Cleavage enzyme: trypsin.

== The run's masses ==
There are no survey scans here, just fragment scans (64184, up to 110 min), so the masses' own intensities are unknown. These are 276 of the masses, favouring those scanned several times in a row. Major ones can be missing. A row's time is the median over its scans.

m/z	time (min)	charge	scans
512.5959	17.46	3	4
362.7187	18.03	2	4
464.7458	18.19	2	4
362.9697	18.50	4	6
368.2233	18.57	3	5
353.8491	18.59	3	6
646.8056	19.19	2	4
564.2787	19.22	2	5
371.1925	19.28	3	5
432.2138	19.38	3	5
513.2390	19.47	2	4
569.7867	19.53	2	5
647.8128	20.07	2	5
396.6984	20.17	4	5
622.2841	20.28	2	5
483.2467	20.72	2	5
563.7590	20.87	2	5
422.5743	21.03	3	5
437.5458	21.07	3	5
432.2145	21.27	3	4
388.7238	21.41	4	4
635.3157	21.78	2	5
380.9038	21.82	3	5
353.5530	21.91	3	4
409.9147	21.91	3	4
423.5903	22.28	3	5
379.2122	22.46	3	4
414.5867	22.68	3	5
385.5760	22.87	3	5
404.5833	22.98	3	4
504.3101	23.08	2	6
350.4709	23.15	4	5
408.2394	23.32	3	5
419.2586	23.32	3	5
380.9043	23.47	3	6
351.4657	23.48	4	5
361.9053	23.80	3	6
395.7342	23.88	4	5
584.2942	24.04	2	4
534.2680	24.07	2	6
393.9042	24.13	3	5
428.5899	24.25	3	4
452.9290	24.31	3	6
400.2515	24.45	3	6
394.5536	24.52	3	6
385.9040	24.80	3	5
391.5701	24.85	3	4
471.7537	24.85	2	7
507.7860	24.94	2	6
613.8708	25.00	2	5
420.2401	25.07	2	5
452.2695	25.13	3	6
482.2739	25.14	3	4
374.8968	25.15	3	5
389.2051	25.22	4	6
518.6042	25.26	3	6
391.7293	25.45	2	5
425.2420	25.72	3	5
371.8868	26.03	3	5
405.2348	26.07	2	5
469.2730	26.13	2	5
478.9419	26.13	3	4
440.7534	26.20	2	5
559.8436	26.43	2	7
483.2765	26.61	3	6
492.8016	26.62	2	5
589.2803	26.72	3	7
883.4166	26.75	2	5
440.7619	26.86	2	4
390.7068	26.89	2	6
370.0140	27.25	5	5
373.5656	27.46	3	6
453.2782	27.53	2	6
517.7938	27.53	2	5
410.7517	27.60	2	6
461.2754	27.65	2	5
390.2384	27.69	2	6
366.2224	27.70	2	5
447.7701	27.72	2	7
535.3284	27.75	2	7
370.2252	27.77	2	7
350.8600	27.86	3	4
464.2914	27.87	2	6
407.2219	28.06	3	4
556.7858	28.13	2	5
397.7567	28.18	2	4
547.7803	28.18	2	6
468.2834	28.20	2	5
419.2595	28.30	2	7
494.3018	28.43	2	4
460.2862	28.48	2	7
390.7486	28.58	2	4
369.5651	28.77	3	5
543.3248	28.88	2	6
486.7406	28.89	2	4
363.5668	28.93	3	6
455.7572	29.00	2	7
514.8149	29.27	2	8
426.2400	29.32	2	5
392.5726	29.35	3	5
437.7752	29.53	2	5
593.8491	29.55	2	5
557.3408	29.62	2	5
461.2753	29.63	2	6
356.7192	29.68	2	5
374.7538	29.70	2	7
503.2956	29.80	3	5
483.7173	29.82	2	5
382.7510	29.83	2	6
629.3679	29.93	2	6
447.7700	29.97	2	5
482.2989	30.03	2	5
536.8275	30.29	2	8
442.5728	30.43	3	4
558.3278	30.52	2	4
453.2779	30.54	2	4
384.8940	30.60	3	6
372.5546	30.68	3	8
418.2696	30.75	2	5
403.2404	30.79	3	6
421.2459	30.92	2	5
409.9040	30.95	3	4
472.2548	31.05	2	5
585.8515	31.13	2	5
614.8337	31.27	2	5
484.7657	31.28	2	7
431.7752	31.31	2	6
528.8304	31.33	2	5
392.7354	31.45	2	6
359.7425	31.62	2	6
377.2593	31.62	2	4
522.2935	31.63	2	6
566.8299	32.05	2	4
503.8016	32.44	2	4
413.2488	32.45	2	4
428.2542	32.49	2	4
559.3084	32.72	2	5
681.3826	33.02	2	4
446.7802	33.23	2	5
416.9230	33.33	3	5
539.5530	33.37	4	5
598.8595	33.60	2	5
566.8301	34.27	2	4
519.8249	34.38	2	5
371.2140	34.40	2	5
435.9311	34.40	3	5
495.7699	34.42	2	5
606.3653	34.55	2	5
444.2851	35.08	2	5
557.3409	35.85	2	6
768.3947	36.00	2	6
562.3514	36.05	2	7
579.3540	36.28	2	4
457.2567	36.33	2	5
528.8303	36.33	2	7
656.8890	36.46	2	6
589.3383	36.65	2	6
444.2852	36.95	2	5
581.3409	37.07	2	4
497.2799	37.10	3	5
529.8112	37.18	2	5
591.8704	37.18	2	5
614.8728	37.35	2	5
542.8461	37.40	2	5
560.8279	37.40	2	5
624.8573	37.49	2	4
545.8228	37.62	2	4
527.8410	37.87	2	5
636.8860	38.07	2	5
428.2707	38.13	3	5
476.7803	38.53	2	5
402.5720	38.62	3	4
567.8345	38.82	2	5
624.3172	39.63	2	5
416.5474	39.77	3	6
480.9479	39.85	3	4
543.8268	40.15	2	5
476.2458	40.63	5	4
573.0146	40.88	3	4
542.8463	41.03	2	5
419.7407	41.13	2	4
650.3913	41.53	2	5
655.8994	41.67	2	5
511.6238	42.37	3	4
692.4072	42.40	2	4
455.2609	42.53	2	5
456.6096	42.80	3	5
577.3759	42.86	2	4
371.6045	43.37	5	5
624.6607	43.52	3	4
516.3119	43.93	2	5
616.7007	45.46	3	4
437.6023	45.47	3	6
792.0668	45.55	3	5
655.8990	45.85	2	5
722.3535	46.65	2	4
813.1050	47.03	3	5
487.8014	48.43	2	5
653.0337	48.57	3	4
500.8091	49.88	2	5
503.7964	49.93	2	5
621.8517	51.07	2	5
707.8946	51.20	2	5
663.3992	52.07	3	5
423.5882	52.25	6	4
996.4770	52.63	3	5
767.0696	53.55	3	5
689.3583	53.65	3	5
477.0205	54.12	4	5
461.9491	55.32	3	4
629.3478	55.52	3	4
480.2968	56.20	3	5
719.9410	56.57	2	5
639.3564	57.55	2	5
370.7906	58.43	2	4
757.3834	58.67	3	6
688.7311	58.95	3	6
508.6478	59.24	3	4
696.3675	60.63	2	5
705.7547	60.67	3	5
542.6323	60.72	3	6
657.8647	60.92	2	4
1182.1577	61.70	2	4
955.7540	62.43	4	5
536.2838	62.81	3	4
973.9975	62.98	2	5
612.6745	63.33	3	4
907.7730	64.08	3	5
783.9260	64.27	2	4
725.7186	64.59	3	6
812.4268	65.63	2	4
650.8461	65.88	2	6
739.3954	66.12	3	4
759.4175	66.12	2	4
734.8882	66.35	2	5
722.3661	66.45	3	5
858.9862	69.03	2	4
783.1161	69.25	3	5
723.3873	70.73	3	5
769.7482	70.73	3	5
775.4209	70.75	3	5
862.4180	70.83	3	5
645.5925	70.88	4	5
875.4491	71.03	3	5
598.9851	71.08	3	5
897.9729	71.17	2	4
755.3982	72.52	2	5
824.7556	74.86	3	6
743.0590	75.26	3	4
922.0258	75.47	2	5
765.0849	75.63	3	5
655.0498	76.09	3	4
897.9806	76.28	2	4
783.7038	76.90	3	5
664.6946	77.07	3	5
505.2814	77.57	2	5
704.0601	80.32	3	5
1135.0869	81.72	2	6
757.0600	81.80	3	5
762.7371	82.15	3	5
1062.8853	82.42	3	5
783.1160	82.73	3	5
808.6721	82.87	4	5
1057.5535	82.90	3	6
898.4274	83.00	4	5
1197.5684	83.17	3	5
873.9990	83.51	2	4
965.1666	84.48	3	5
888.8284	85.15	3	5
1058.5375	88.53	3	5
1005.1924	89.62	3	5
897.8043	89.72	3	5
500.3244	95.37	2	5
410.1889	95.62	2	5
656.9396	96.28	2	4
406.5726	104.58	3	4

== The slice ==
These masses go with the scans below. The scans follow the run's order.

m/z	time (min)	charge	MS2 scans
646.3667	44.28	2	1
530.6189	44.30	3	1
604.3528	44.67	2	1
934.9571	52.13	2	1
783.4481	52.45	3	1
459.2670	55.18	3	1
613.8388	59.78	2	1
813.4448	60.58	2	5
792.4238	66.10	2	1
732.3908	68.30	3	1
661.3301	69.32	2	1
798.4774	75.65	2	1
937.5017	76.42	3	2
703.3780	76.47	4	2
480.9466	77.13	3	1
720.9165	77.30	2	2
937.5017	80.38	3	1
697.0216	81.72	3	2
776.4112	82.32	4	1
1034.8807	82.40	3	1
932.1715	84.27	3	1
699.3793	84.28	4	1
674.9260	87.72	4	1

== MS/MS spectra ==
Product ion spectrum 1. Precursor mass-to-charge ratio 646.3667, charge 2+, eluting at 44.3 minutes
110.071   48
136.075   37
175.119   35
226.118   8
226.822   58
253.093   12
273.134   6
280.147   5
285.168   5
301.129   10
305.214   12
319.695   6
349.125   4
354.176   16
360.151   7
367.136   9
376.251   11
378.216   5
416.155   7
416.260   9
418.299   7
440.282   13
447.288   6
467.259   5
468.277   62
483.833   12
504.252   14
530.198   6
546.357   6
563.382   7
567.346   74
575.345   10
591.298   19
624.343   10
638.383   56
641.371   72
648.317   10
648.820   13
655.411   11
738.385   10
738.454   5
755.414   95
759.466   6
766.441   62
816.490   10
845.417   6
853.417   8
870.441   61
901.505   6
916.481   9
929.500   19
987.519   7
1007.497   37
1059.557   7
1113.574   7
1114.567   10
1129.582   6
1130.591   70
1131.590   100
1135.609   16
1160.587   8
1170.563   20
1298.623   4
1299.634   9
Explained peaks: y1 +R at 175.119, y9 at 916.481, b1 +(tmtpro)-A at 376.251, b2 +A at 447.288, b3 +Q at 575.345, b5 +AL at 759.466, b6 +G at 816.490, y3-NH3 at 360.151, tag ion at 305.214
Leading candidate: (tmtpro)-AAQALGVSDR, probable, 90%
Probable co-eluting peptide: (tmtpro)-YVAQYHDNPQQLR, 3+, precursor 646.00. Ions: y3 at 416.260, b2 at 567.346, b3 at 638.383, y5 at 641.371, y6 at 755.414, b4 at 766.441, y7 at 870.441, b5 at 929.500, y8 at 1007.497, y9 at 1170.563, y10 at 1298.623

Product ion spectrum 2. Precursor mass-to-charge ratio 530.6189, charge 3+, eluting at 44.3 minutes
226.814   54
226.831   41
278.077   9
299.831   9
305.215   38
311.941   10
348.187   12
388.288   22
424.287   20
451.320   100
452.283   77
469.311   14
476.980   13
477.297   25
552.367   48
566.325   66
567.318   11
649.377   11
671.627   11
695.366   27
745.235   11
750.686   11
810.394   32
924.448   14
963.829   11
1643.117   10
Explained peaks: y1 +K(tmtpro) at 451.320, y2 +T at 552.367, b1 +(tmtpro)-F at 452.283, b2 +N at 566.325, b3 +E at 695.366, b4 +D at 810.394, y3-NH3 at 649.377, a1 at 424.287, tag ion at 305.215
Leading candidate: (tmtpro)-FNEDNNTK(tmtpro), confident, 99%

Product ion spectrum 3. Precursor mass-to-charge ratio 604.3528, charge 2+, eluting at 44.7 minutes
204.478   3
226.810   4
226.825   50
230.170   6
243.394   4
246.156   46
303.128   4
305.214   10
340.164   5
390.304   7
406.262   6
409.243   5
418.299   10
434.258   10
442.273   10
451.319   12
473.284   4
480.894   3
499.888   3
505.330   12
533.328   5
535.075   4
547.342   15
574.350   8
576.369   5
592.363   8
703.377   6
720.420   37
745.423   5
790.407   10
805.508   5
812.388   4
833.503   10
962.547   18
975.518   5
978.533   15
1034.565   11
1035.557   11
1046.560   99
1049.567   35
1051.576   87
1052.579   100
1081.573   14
Explained peaks: y2 +AR at 246.156, y6 at 703.377, y7 +S at 790.407, b1 +(tmtpro)-I at 418.299, b2 +S at 505.330, b3 +S at 592.363, b4 +Q at 720.420, b5 +I at 833.503, b6 +E at 962.547, b3-H2O at 574.350, a1 at 390.304, a5 at 805.508, SSQ internal at 303.128, tag ion at 305.214
Leading candidate: (tmtpro)-ISSQIEAR, confident, 99%

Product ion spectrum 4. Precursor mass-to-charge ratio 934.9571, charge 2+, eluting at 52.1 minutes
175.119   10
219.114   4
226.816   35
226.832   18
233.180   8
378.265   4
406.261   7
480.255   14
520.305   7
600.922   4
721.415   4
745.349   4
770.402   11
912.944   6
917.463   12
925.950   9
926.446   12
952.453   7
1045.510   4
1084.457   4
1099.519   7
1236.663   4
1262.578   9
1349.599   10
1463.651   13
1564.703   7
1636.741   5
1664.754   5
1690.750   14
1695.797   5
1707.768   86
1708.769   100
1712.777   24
Explained peaks: y1 +R at 175.119, y4 +YAA at 480.255, y8 at 952.453, y9 +F at 1099.519, y10 +Y at 1262.578, y11 +S at 1349.599, y12 +N at 1463.651, b1 +(tmtpro)-T at 406.261, b2 +N at 520.305, b4 +SY at 770.402, b5 +F at 917.463, b6 +Q at 1045.510, a1 at 378.265, p-H2O^2+ at 925.950, p-NH3^2+ at 926.446
Leading candidate: (tmtpro)-TNSYFQNTEYAAR, confident, 99%

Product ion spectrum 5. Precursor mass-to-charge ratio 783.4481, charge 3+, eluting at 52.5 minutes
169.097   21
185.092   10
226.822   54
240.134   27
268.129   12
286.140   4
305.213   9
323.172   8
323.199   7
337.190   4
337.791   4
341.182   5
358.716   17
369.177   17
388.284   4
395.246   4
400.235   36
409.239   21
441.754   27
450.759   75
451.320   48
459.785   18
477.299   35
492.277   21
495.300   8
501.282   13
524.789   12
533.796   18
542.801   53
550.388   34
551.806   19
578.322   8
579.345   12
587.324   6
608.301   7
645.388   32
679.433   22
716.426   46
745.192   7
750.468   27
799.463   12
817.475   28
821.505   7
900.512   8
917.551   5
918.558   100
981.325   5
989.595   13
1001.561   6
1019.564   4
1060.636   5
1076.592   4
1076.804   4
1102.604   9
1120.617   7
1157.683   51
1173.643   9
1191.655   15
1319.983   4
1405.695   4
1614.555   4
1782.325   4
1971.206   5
Explained peaks: y1 +K(tmtpro) at 451.320, y2 +V at 550.388, y3 +E at 679.433, y4 +A at 750.468, y5 +A at 821.505, y6 +P at 918.558, y6^2+ at 459.785, y7 +A at 989.595, y7^2+ at 495.300, y8 +A at 1060.636, y9 +P at 1157.683, y9^2+ at 579.345, b2 +(tmtpro)-TA at 477.299, b4 +PA at 645.388, b5 +A at 716.426, b6 +T at 817.475, b8 +TT at 1019.564, b9 +T at 1120.617, b10 +A at 1191.655, b6-H2O at 799.463, b7-H2O at 900.512, b8-H2O at 1001.561, b9-H2O at 1102.604, b10-H2O at 1173.643, AP internal at 169.097, APA internal at 240.134, PAAP internal at 337.190, PAAT internal at 341.182, PAAE internal at 369.177, tag ion at 305.213
Leading candidate: (tmtpro)-TAPAATTTTAPAAPAAEVK(tmtpro), confident, 99%

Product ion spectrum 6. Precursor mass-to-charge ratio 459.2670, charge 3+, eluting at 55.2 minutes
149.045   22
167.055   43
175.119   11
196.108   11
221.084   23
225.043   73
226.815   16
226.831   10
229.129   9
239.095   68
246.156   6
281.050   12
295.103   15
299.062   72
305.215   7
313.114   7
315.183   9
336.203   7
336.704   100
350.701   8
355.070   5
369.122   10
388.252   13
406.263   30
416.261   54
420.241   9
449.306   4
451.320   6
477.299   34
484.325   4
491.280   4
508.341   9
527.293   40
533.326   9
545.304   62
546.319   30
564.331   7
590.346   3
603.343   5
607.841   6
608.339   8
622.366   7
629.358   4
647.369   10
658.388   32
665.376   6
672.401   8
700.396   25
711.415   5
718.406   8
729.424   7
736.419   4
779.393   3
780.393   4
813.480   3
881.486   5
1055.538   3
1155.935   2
Explained peaks: y1 +R at 175.119, y2 +A at 246.156, y4 +GI at 416.261, y5 +E at 545.304, y6 +L at 658.388, y7 +A at 729.424, b1 +(tmtpro)-T at 406.263, b2 +A at 477.299, b3 +S at 564.331, b4 +T(-h2o) at 647.369, b5 +A at 718.406, y2-NH3 at 229.129, y5-H2O at 527.293, y7-H2O at 711.415, y9-H2O at 881.486, b3-H2O at 546.319, b4-H2O at 629.358, b5-H2O at 700.396, b6-H2O at 813.480, a2 at 449.306, tag ion at 305.215
Leading candidate: (tmtpro)-TAST(-h2o)ALEGIAR, likely, 80%; else (tmtpro)-TAS(-h2o)TALEGIAR, unlikely, 5%

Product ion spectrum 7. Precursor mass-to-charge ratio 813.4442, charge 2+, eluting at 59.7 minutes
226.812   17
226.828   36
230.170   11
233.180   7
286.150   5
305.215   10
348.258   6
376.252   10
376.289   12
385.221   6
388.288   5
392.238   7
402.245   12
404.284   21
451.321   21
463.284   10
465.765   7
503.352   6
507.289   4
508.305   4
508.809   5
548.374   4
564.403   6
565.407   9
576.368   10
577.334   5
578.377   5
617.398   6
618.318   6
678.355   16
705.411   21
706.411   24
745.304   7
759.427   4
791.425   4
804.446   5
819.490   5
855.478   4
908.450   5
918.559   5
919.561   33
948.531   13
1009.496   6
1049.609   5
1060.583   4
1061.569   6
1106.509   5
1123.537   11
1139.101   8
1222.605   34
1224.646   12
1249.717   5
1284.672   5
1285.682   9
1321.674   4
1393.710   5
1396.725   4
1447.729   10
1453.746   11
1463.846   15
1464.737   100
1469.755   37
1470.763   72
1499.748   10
Explained peaks: y3 +VQR at 402.245, y5 +FE at 678.355, y7 +TE at 908.450, y8 +T at 1009.496, y9 +N at 1123.537, y10 +V at 1222.605, b1 +(tmtpro)-V at 404.284, b2 +V at 503.352, b3 +N at 617.398, b5 +TT at 819.490, b6 +E at 948.531, b8 +FE at 1224.646, y2-NH3 at 286.150, y3-NH3 at 385.221, y9-NH3 at 1106.509, a1 at 376.289, p-H2O^2+ at 804.446, tag ion at 305.215
Leading candidate: (tmtpro)-VVNTTEFEVQR, confident, 99%

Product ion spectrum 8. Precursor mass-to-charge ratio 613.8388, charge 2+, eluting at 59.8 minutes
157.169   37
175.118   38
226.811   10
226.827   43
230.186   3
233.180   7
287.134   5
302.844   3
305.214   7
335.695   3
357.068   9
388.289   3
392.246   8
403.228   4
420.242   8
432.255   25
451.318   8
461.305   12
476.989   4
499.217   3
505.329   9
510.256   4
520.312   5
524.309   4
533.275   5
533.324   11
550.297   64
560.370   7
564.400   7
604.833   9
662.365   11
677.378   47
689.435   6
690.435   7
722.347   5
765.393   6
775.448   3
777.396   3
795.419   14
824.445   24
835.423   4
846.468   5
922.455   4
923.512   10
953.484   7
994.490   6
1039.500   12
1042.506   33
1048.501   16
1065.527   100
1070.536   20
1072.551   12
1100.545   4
Explained peaks: y1 +R at 175.118, y3 +VE at 403.228, y4 +F at 550.297, y6 +GD at 722.347, y7 +I at 835.423, b1 +(tmtpro)-S at 392.246, b2 +I at 505.329, b4 +GD at 677.378, b5 +F at 824.445, b6 +V at 923.512, y2-NH3 at 287.134, y4-NH3 at 533.275, p-H2O^2+ at 604.833, tag ion at 305.214
Leading candidate: (tmtpro)-SIGDFVER, probable, 85%

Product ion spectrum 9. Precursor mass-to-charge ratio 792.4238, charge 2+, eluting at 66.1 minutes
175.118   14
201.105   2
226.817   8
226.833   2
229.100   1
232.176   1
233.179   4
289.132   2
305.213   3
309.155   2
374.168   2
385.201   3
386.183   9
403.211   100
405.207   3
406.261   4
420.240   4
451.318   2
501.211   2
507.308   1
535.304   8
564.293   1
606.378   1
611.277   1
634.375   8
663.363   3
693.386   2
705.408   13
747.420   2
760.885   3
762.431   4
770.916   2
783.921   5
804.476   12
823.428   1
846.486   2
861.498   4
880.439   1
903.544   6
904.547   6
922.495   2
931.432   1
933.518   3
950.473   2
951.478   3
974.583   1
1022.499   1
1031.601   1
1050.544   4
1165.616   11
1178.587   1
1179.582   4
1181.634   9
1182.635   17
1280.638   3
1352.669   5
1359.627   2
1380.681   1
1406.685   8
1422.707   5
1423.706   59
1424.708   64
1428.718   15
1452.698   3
Explained peaks: y1 +R at 175.118, y3 +PM at 403.211, y8 at 950.473, y10 +EV at 1178.587, b1 +(tmtpro)-T at 406.261, b2 +E at 535.304, b3 +V at 634.375, b4 +A at 705.408, b5 +V at 804.476, b6 +V at 903.544, b8 +YD at 1181.634, y2-NH3 at 289.132, y3-H2O at 385.201, y3-NH3 at 386.183, y4-NH3 at 501.211, a2 at 507.308, a3 at 606.378, PM-CO internal at 201.105, PM internal at 229.100, tag ion at 305.213, b6 M+1 at 904.547
Leading candidate: (tmtpro)-TEVAVVYDPMR, confident, 99%

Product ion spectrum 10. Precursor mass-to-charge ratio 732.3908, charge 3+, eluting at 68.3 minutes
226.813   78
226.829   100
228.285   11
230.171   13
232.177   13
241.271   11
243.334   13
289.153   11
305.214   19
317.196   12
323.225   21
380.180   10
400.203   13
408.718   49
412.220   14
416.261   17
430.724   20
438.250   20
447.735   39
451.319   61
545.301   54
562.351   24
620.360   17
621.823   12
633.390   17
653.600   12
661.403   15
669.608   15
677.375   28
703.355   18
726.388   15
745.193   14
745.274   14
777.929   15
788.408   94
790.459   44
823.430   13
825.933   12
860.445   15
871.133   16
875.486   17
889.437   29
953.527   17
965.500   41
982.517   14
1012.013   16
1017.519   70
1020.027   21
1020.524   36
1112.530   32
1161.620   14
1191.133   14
Explained peaks: y4 at 416.261, y5 +E at 545.301, y7^2+ +RN(deam) at 408.718, y11^2+ at 621.823, y12^2+ +Y at 703.355, y14^2+ +GI at 788.408, y16^2+ +SD at 889.437, b3 +(tmtpro)-LSD at 620.360, b4 +G at 677.375, b5 +I at 790.459, b6 +Y at 953.527, b12^2+ at 825.933, b15^2+ +EAI at 982.517, y7-NH3^2+ at 400.203, y10-NH3 at 1112.530, p-H2O^3+ at 726.388, tag ion at 305.214
Leading candidate: (tmtpro)-LSDGIYLPTDRN(deam)EAIGR, confident, 99%

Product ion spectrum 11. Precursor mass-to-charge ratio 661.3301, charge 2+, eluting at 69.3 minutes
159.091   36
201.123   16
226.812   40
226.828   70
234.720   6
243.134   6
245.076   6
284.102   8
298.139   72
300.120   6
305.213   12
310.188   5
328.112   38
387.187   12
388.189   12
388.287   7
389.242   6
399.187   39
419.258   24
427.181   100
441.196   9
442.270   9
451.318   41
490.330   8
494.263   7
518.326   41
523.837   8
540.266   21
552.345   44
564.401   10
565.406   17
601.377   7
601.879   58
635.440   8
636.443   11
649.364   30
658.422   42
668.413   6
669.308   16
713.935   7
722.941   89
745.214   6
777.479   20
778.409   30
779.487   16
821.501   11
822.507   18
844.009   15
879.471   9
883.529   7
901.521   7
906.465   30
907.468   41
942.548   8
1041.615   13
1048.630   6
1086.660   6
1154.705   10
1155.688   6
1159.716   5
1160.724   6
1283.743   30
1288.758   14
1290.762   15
Explained peaks: b1 +(tmtpro)-N at 419.258, b2 +V at 518.326, b3 +M at 649.364, b4 +E at 778.409, b5 +Q at 906.465, a2 at 490.330, W immonium at 159.091, tag ion at 305.213
Leading candidate: (tmtpro)-NVMEQWNP, possible, 45%

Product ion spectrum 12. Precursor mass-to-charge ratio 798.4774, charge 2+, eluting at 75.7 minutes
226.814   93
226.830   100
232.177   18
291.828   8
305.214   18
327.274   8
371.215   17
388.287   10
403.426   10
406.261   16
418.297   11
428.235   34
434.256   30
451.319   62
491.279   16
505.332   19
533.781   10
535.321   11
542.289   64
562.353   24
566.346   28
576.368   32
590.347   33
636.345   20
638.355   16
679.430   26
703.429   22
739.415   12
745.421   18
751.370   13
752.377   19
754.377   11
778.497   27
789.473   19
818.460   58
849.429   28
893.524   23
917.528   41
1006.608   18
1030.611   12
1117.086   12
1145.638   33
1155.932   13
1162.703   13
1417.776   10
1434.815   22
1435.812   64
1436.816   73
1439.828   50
Explained peaks: y1 +K(tmtpro) at 451.319, y2 +D at 566.346, y3 +I at 679.430, y4 +V at 778.497, y5 +D at 893.524, y6 +L at 1006.608, y8 +GV at 1162.703, b1 +(tmtpro)-E at 434.256, b2 +G at 491.279, b3 +V at 590.347, b4 +L at 703.429, b5 +D at 818.460, b6 +V at 917.528, b7 +I at 1030.611, b8 +D at 1145.638, a1 at 406.261, a3 at 562.353, p-H2O^2+ at 789.473, tag ion at 305.214
Leading candidate: (tmtpro)-EGVLDVIDK(tmtpro), confident, 99%

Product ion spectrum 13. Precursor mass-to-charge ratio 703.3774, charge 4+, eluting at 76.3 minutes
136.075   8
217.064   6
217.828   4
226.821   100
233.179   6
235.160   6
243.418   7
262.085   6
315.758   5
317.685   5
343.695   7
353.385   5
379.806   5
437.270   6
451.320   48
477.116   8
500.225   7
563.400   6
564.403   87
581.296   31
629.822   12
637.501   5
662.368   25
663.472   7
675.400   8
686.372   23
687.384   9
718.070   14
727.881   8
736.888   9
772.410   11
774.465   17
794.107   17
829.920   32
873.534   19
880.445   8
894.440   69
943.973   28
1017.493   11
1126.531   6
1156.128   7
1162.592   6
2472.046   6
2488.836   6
Explained peaks: y1 +K(tmtpro) at 451.320, y2 +I at 564.403, y3 +V at 663.472, b3 +(tmtpro)-EID at 662.368, b7^2+ at 581.296, b8^2+ +P at 629.822, b9^2+ +I at 686.372, b10^2+ +T at 736.888, b11^2+ +A at 772.410, b12^2+ +D at 829.920, b13^2+ +E at 894.440, b14^2+ +V at 943.973, b15^2+ +M(ox) at 1017.493, b10-H2O^2+ at 727.881, M(ox)N internal at 262.085, DMRP internal at 500.225
Leading candidate: (tmtpro)-EIDMRPDPITADEVM(ox)NVIK(tmtpro), confident, 99%

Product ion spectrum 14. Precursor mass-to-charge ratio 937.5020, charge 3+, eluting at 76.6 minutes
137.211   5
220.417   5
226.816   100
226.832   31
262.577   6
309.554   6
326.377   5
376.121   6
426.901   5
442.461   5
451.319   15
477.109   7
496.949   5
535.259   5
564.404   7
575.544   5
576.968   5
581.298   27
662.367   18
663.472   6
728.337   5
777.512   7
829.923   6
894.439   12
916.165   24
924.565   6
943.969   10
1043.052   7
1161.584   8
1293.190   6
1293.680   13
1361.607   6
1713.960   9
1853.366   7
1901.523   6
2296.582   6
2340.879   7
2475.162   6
Same neutral mass as scan 13, at another charge and at about the same time. Recurring here: that scan's b3, b7^2+, b12^2+, b13^2+, b14^2+, y1, y2 and y3.
Explained peaks: y1 +K(tmtpro) at 451.319, y2 +I at 564.404, y3 +V at 663.472, y4 +N at 777.512, b3 +(tmtpro)-EID at 662.367, b7 at 1161.584, b7^2+ at 581.298, b12^2+ at 829.923, b13^2+ +E at 894.439, b14^2+ +V at 943.969, p-CH4SO^3+ at 916.165
Leading candidate: (tmtpro)-EIDMRPDPITADEVM(ox)NVIK(tmtpro), confident, 99%

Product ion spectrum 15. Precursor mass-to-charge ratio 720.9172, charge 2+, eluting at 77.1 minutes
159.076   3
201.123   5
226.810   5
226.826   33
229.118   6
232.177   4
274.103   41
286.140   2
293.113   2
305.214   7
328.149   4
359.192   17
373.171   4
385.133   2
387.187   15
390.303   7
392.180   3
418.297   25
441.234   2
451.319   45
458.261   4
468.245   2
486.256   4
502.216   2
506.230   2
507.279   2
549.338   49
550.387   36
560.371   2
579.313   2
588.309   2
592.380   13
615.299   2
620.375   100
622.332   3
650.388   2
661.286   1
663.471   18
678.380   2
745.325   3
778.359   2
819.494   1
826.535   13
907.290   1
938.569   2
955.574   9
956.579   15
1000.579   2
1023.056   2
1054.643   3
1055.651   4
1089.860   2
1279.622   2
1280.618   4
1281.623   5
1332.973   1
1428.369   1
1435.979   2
Explained peaks: y1 +K(tmtpro) at 451.319, y2 +V at 550.387, y3 +L at 663.471, y4 +Y at 826.535, y5 +E at 955.574, y6 +V at 1054.643, b2 +TG at 159.076, b3 +D at 274.103, b4 +I at 387.187, b5 +V at 486.256, b6 +E at 615.299, b7 +Y at 778.359, b5-H2O at 468.245, a4 at 359.192, a5 at 458.261, GDI internal at 286.140, VEY internal at 392.180, tag ion at 305.214
Leading candidate: TGDIVEYLVK(tmtpro), confident, 99%

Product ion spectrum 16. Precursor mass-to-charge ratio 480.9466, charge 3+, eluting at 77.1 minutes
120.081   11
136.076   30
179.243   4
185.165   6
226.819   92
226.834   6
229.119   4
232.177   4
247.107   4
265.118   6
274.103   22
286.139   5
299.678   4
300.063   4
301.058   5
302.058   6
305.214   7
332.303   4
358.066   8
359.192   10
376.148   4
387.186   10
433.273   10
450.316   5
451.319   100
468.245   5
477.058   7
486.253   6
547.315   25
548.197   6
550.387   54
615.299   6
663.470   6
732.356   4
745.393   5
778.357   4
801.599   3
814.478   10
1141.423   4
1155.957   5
Same neutral mass as scan 15, in a different charge state and at about the same time. Shared peaks include scan 15's b3, b4, b5, b6, b7, y1, y2 and y3.
Explained peaks: y1 +K(tmtpro) at 451.319, y2 +V at 550.387, y3 +L at 663.470, b3 +TGD at 274.103, b4 +I at 387.186, b5 +V at 486.253, b6 +E at 615.299, b7 +Y at 778.357, b5-H2O at 468.245, a4 at 359.192, DI internal at 229.119, GDI internal at 286.139, Y immonium at 136.076, tag ion at 305.214
Leading candidate: TGDIVEYLVK(tmtpro), confident, 99%

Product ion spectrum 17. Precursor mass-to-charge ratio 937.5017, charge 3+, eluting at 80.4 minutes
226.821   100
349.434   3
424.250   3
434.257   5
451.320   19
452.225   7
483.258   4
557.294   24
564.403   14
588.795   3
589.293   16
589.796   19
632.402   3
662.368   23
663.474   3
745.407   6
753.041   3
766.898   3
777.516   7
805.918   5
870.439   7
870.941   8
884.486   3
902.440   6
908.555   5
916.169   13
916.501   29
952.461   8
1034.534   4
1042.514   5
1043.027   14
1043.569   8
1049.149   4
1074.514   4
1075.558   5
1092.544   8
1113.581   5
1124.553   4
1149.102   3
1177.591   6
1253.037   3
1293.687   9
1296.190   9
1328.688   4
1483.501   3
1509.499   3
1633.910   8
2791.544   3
The same precursor as scan 14, but 4 min later. A modification may sit on another residue here, which would move the fragments between the two sites. Shared peaks include that scan's b3, y1, y2, y3 and y4.
Explained peaks: y1 +K(tmtpro) at 451.320, y2 +I at 564.403, y3 +V at 663.474, y4 +N at 777.516, y5 +M at 908.555, y12 at 1633.910, b1 +(tmtpro)-E at 434.257, b3 +ID at 662.368, b5^2+ +M(ox)R at 483.258, b7 +PD at 1177.591, b7^2+ at 589.293, b13^2+ at 902.440, b16^2+ +VMN at 1074.514, b4-CH4SO at 745.407, b7-CH4SO at 1113.581, p-CH4SO^3+ at 916.169, b7^2+ M+1 at 589.796, p-CH4SO^3+ M+1 at 916.501
Leading candidate: (tmtpro)-EIDM(ox)RPDPITADEVMNVIK(tmtpro), confident, 99%

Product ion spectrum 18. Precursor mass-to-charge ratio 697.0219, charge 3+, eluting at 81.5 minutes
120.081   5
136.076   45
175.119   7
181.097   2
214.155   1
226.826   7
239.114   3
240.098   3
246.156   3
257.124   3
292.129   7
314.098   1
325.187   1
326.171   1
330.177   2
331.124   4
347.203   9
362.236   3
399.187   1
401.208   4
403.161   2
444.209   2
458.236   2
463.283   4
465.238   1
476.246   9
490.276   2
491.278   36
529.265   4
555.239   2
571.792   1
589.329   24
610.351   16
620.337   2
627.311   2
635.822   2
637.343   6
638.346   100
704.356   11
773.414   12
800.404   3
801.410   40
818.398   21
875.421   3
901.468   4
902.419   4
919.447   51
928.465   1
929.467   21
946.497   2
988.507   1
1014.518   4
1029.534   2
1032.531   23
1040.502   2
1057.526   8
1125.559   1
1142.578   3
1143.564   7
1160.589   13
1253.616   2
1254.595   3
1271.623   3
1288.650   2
Explained peaks: y1 +R at 175.119, y2 +A at 246.156, y3 +T at 347.203, y4 +E at 476.246, y5 +L at 589.329, y6 +D at 704.356, y7 +N at 818.398, y8 +T at 919.447, y9 +L at 1032.531, y10 +Q at 1160.589, y11 +Q at 1288.650, b1 +(tmtpro)-G at 362.236, b2 +E at 491.278, b3 +F at 638.346, b4 +Y at 801.410, b5 +Q at 929.467, b6 +Q at 1057.526, y3-NH3 at 330.177, y4-H2O at 458.236, y8-NH3 at 902.419, y9-H2O at 1014.518, y10-H2O at 1142.578, y10-NH3 at 1143.564, y10-H2O^2+ at 571.792, y11-NH3 at 1271.623, y11-H2O^2+ at 635.822, b3-H2O at 620.337, b6-NH3 at 1040.502, a2 at 463.283, a3 at 610.351, a4 at 773.414, a5 at 901.468, a6 at 1029.534, QQ internal at 257.124, YQ internal at 292.129, TND internal at 331.124, LTND internal at 444.209, F immonium at 120.081, Y immonium at 136.076
Leading candidate: (tmtpro)-GEFYQQLTNDLETAR, confident, 99%

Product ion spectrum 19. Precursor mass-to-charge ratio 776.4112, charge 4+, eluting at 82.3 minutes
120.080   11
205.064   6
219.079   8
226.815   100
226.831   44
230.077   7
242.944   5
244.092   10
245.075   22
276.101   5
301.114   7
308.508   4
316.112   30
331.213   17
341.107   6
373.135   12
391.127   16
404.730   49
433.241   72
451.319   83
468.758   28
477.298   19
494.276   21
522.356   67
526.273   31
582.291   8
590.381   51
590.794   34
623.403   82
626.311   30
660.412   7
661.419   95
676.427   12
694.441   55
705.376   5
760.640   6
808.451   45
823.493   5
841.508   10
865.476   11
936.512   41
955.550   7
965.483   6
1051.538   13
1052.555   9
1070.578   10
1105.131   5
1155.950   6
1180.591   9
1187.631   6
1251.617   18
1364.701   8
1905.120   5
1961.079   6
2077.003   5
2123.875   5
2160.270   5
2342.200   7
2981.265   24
Explained peaks: y1 +K(tmtpro) at 451.319, y2 +A at 522.356, y3 +T at 623.403, y4 +A at 694.441, y5 +F at 841.508, y6 +N at 955.550, y7 +D at 1070.578, b2 +(tmtpro)-TA at 477.298, b3 +L at 590.381, b4 +A at 661.419, b5 +M(ox) at 808.451, b6 +G at 865.476, b7 +A at 936.512, b8 +D at 1051.538, b9 +E at 1180.591, b10 +A at 1251.617, b11 +I at 1364.701, y4-H2O at 676.427, y5-H2O at 823.493, M(ox)G internal at 205.064, AM(ox) internal at 219.079, DN internal at 230.077, GAD internal at 244.092, DE internal at 245.075, AM(ox)G internal at 276.101, NGE internal at 301.114, ADE internal at 316.112, GADE internal at 373.135, M(ox)GAD internal at 391.127, F immonium at 120.080
Leading candidate: (tmtpro)-TALAM(ox)GADEAIVVNGEGLDNFATAK(tmtpro), confident, 99%

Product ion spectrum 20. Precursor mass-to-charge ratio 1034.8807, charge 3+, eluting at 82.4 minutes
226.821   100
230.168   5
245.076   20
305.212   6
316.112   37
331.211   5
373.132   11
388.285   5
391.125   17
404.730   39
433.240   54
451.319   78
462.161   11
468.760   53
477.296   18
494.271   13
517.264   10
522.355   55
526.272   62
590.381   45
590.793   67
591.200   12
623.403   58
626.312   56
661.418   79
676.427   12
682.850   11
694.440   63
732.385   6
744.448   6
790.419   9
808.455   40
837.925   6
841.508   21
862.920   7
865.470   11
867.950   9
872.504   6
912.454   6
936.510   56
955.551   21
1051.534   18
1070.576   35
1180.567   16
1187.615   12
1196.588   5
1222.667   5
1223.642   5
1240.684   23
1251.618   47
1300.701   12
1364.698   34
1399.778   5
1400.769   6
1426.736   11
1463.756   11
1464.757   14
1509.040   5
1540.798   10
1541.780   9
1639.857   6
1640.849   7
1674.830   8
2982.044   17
Same neutral mass as scan 19, at another charge and at about the same time. The peaks in common include scan 19's b11, y1, y2, y3, y4, y5, y6 and y7.
Explained peaks: y1 +K(tmtpro) at 451.319, y2 +A at 522.355, y3 +T at 623.403, y4 +A at 694.440, y5 +F at 841.508, y6 +N at 955.551, y7 +D at 1070.576, y9 +GL at 1240.684, y11 +GE at 1426.736, y12 +N at 1540.798, y13 +V at 1639.857, b2 +(tmtpro)-TA at 477.296, b3 +L at 590.381, b4 +A at 661.418, b5 +M(ox) at 808.455, b6 +G at 865.470, b7 +A at 936.510, b8 +D at 1051.534, b10 +EA at 1251.618, b11 +I at 1364.698, b12 +V at 1463.756, y4-H2O at 676.427, y9-H2O at 1222.667, y9-NH3 at 1223.642, b10-CH4SO at 1187.615, b11-CH4SO at 1300.701, b12-CH4SO at 1399.778, DE internal at 245.076, ADE internal at 316.112, GADE internal at 373.132, M(ox)GAD internal at 391.125, tag ion at 305.212, b12 M+1 at 1464.757, y13 M+1 at 1640.849
Leading candidate: (tmtpro)-TALAM(ox)GADEAIVVNGEGLDNFATAK(tmtpro), confident, 99%

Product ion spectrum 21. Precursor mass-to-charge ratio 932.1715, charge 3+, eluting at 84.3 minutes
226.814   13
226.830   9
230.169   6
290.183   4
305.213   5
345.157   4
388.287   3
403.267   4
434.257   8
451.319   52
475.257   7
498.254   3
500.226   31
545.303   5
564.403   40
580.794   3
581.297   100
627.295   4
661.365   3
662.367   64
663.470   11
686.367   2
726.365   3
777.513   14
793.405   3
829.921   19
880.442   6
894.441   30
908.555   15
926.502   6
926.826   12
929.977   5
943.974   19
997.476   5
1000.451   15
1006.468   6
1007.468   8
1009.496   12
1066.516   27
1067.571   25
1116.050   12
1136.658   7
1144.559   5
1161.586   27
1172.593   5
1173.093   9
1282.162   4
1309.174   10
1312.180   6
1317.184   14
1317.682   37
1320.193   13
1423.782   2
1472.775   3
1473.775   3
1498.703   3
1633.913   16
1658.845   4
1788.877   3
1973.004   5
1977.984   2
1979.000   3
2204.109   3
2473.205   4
Compared with scan 13, the neutral mass is about 15.99 Da lighter. Recurring here: scan 13's b7^2+, b9^2+, b12^2+, b13^2+, b14^2+, y1, y2 and y3. Shifted by that mass, divided by the ion's charge: that scan's b15^2+ to 1009.496.
Explained peaks: y1 +K(tmtpro) at 451.319, y2 +I at 564.403, y3 +V at 663.470, y4 +N at 777.513, y5 +M at 908.555, y7 +EV at 1136.658, y10 +TAD at 1423.782, y12 +PI at 1633.913, b1 +(tmtpro)-E at 434.257, b3 +ID at 662.367, b4 +M at 793.405, b5^2+ +R at 475.257, b7 +PD at 1161.586, b7^2+ at 581.297, b9^2+ +PI at 686.367, b10 +T at 1472.775, b12 +AD at 1658.845, b12^2+ at 829.921, b13^2+ +E at 894.441, b14^2+ +V at 943.974, b15^2+ +M at 1009.496, b16^2+ +N at 1066.516, b17^2+ +V at 1116.050, b18^2+ +I at 1172.593, b7-NH3 at 1144.559, p-NH3^3+ at 926.502, VMN internal at 345.157, PITAD internal at 498.254, DMRP internal at 500.226, PITADE internal at 627.295, tag ion at 305.213, b18^2+ M+1 at 1173.093, b10 M+1 at 1473.775
Leading candidate: (tmtpro)-EIDMRPDPITADEVMNVIK(tmtpro), confident, 99%

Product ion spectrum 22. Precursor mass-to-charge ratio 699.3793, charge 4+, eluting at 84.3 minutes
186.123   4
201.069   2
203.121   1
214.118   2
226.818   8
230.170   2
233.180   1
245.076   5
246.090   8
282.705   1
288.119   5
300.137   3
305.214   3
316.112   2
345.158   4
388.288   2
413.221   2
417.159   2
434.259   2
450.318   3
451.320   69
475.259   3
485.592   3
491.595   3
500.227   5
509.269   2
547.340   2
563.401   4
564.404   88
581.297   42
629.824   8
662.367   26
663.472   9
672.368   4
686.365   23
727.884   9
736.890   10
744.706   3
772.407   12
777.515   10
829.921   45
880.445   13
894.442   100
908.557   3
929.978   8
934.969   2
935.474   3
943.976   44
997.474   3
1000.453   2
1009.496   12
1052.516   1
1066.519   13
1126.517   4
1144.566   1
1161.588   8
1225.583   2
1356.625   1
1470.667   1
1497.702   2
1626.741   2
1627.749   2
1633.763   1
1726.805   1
Same neutral mass as scan 21, at another charge and at about the same time. Recurring here: scan 21's b14^2+, b15^2+, b16^2+, y1, y2, y3, y4 and y5.
Explained peaks: y1 +K(tmtpro) at 451.320, y2 +I at 564.404, y2^2+ at 282.705, y3 +V at 663.472, y4 +N at 777.515, y5 +M at 908.557, b1 +(tmtpro)-E at 434.259, b2 +I at 547.340, b3 +D at 662.367, b5^2+ +MR at 475.259, b7 +PD at 1161.588, b7^2+ at 581.297, b8^2+ +P at 629.824, b9^2+ +I at 686.365, b10^2+ +T at 736.890, b11^2+ +A at 772.407, b12^2+ +D at 829.921, b13^2+ +E at 894.442, b14^2+ +V at 943.976, b15^2+ +M at 1009.496, b16^2+ +N at 1066.519, b7-NH3 at 1144.566, b10-H2O^2+ at 727.884, b14-H2O^2+ at 934.969, NV-CO internal at 186.123, NV internal at 214.118, DE internal at 245.076, MN internal at 246.090, TAD internal at 288.119, ADE internal at 316.112, VMN internal at 345.158, TADE internal at 417.159, DMRP internal at 500.227, tag ion at 305.214, b14-H2O^2+ M+1 at 935.474
Leading candidate: (tmtpro)-EIDMRPDPITADEVMNVIK(tmtpro), confident, 99%

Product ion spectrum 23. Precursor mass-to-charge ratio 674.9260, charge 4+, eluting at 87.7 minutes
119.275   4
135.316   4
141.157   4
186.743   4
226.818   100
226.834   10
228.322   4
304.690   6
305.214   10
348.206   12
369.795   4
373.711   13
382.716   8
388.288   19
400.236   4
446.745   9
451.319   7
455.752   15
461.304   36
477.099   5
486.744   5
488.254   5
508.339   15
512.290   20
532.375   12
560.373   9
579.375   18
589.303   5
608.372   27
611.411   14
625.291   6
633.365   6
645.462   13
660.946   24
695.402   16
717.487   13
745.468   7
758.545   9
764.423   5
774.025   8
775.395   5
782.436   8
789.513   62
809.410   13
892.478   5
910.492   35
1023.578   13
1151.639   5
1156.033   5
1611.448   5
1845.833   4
Explained peaks: -
Leading candidate: none found

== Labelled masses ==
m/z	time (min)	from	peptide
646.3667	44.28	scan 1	(tmtpro)-AAQALGVSDR
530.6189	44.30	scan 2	(tmtpro)-FNEDNNTK(tmtpro)
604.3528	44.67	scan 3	(tmtpro)-ISSQIEAR
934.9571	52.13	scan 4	(tmtpro)-TNSYFQNTEYAAR
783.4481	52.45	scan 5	(tmtpro)-TAPAATTTTAPAAPAAEVK(tmtpro)
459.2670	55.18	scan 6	(tmtpro)-TAST(-h2o)ALEGIAR (site uncertain)
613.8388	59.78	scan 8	(tmtpro)-SIGDFVER
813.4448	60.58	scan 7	(tmtpro)-VVNTTEFEVQR
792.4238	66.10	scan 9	(tmtpro)-TEVAVVYDPMR
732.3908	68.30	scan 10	(tmtpro)-LSDGIYLPTDRN(deam)EAIGR
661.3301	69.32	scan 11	(tmtpro)-NVMEQWNP (only a guess)
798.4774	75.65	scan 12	(tmtpro)-EGVLDVIDK(tmtpro)
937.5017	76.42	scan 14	(tmtpro)-EIDMRPDPITADEVM(ox)NVIK(tmtpro)
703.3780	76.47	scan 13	(tmtpro)-EIDMRPDPITADEVM(ox)NVIK(tmtpro)
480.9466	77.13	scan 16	TGDIVEYLVK(tmtpro)
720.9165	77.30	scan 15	TGDIVEYLVK(tmtpro)
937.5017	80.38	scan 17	(tmtpro)-EIDM(ox)RPDPITADEVMNVIK(tmtpro)
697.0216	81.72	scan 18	(tmtpro)-GEFYQQLTNDLETAR
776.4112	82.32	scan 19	(tmtpro)-TALAM(ox)GADEAIVVNGEGLDNFATAK(tmtpro)
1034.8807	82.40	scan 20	(tmtpro)-TALAM(ox)GADEAIVVNGEGLDNFATAK(tmtpro)
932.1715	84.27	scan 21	(tmtpro)-EIDMRPDPITADEVMNVIK(tmtpro)
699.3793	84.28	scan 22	(tmtpro)-EIDMRPDPITADEVMNVIK(tmtpro)
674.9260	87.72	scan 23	no label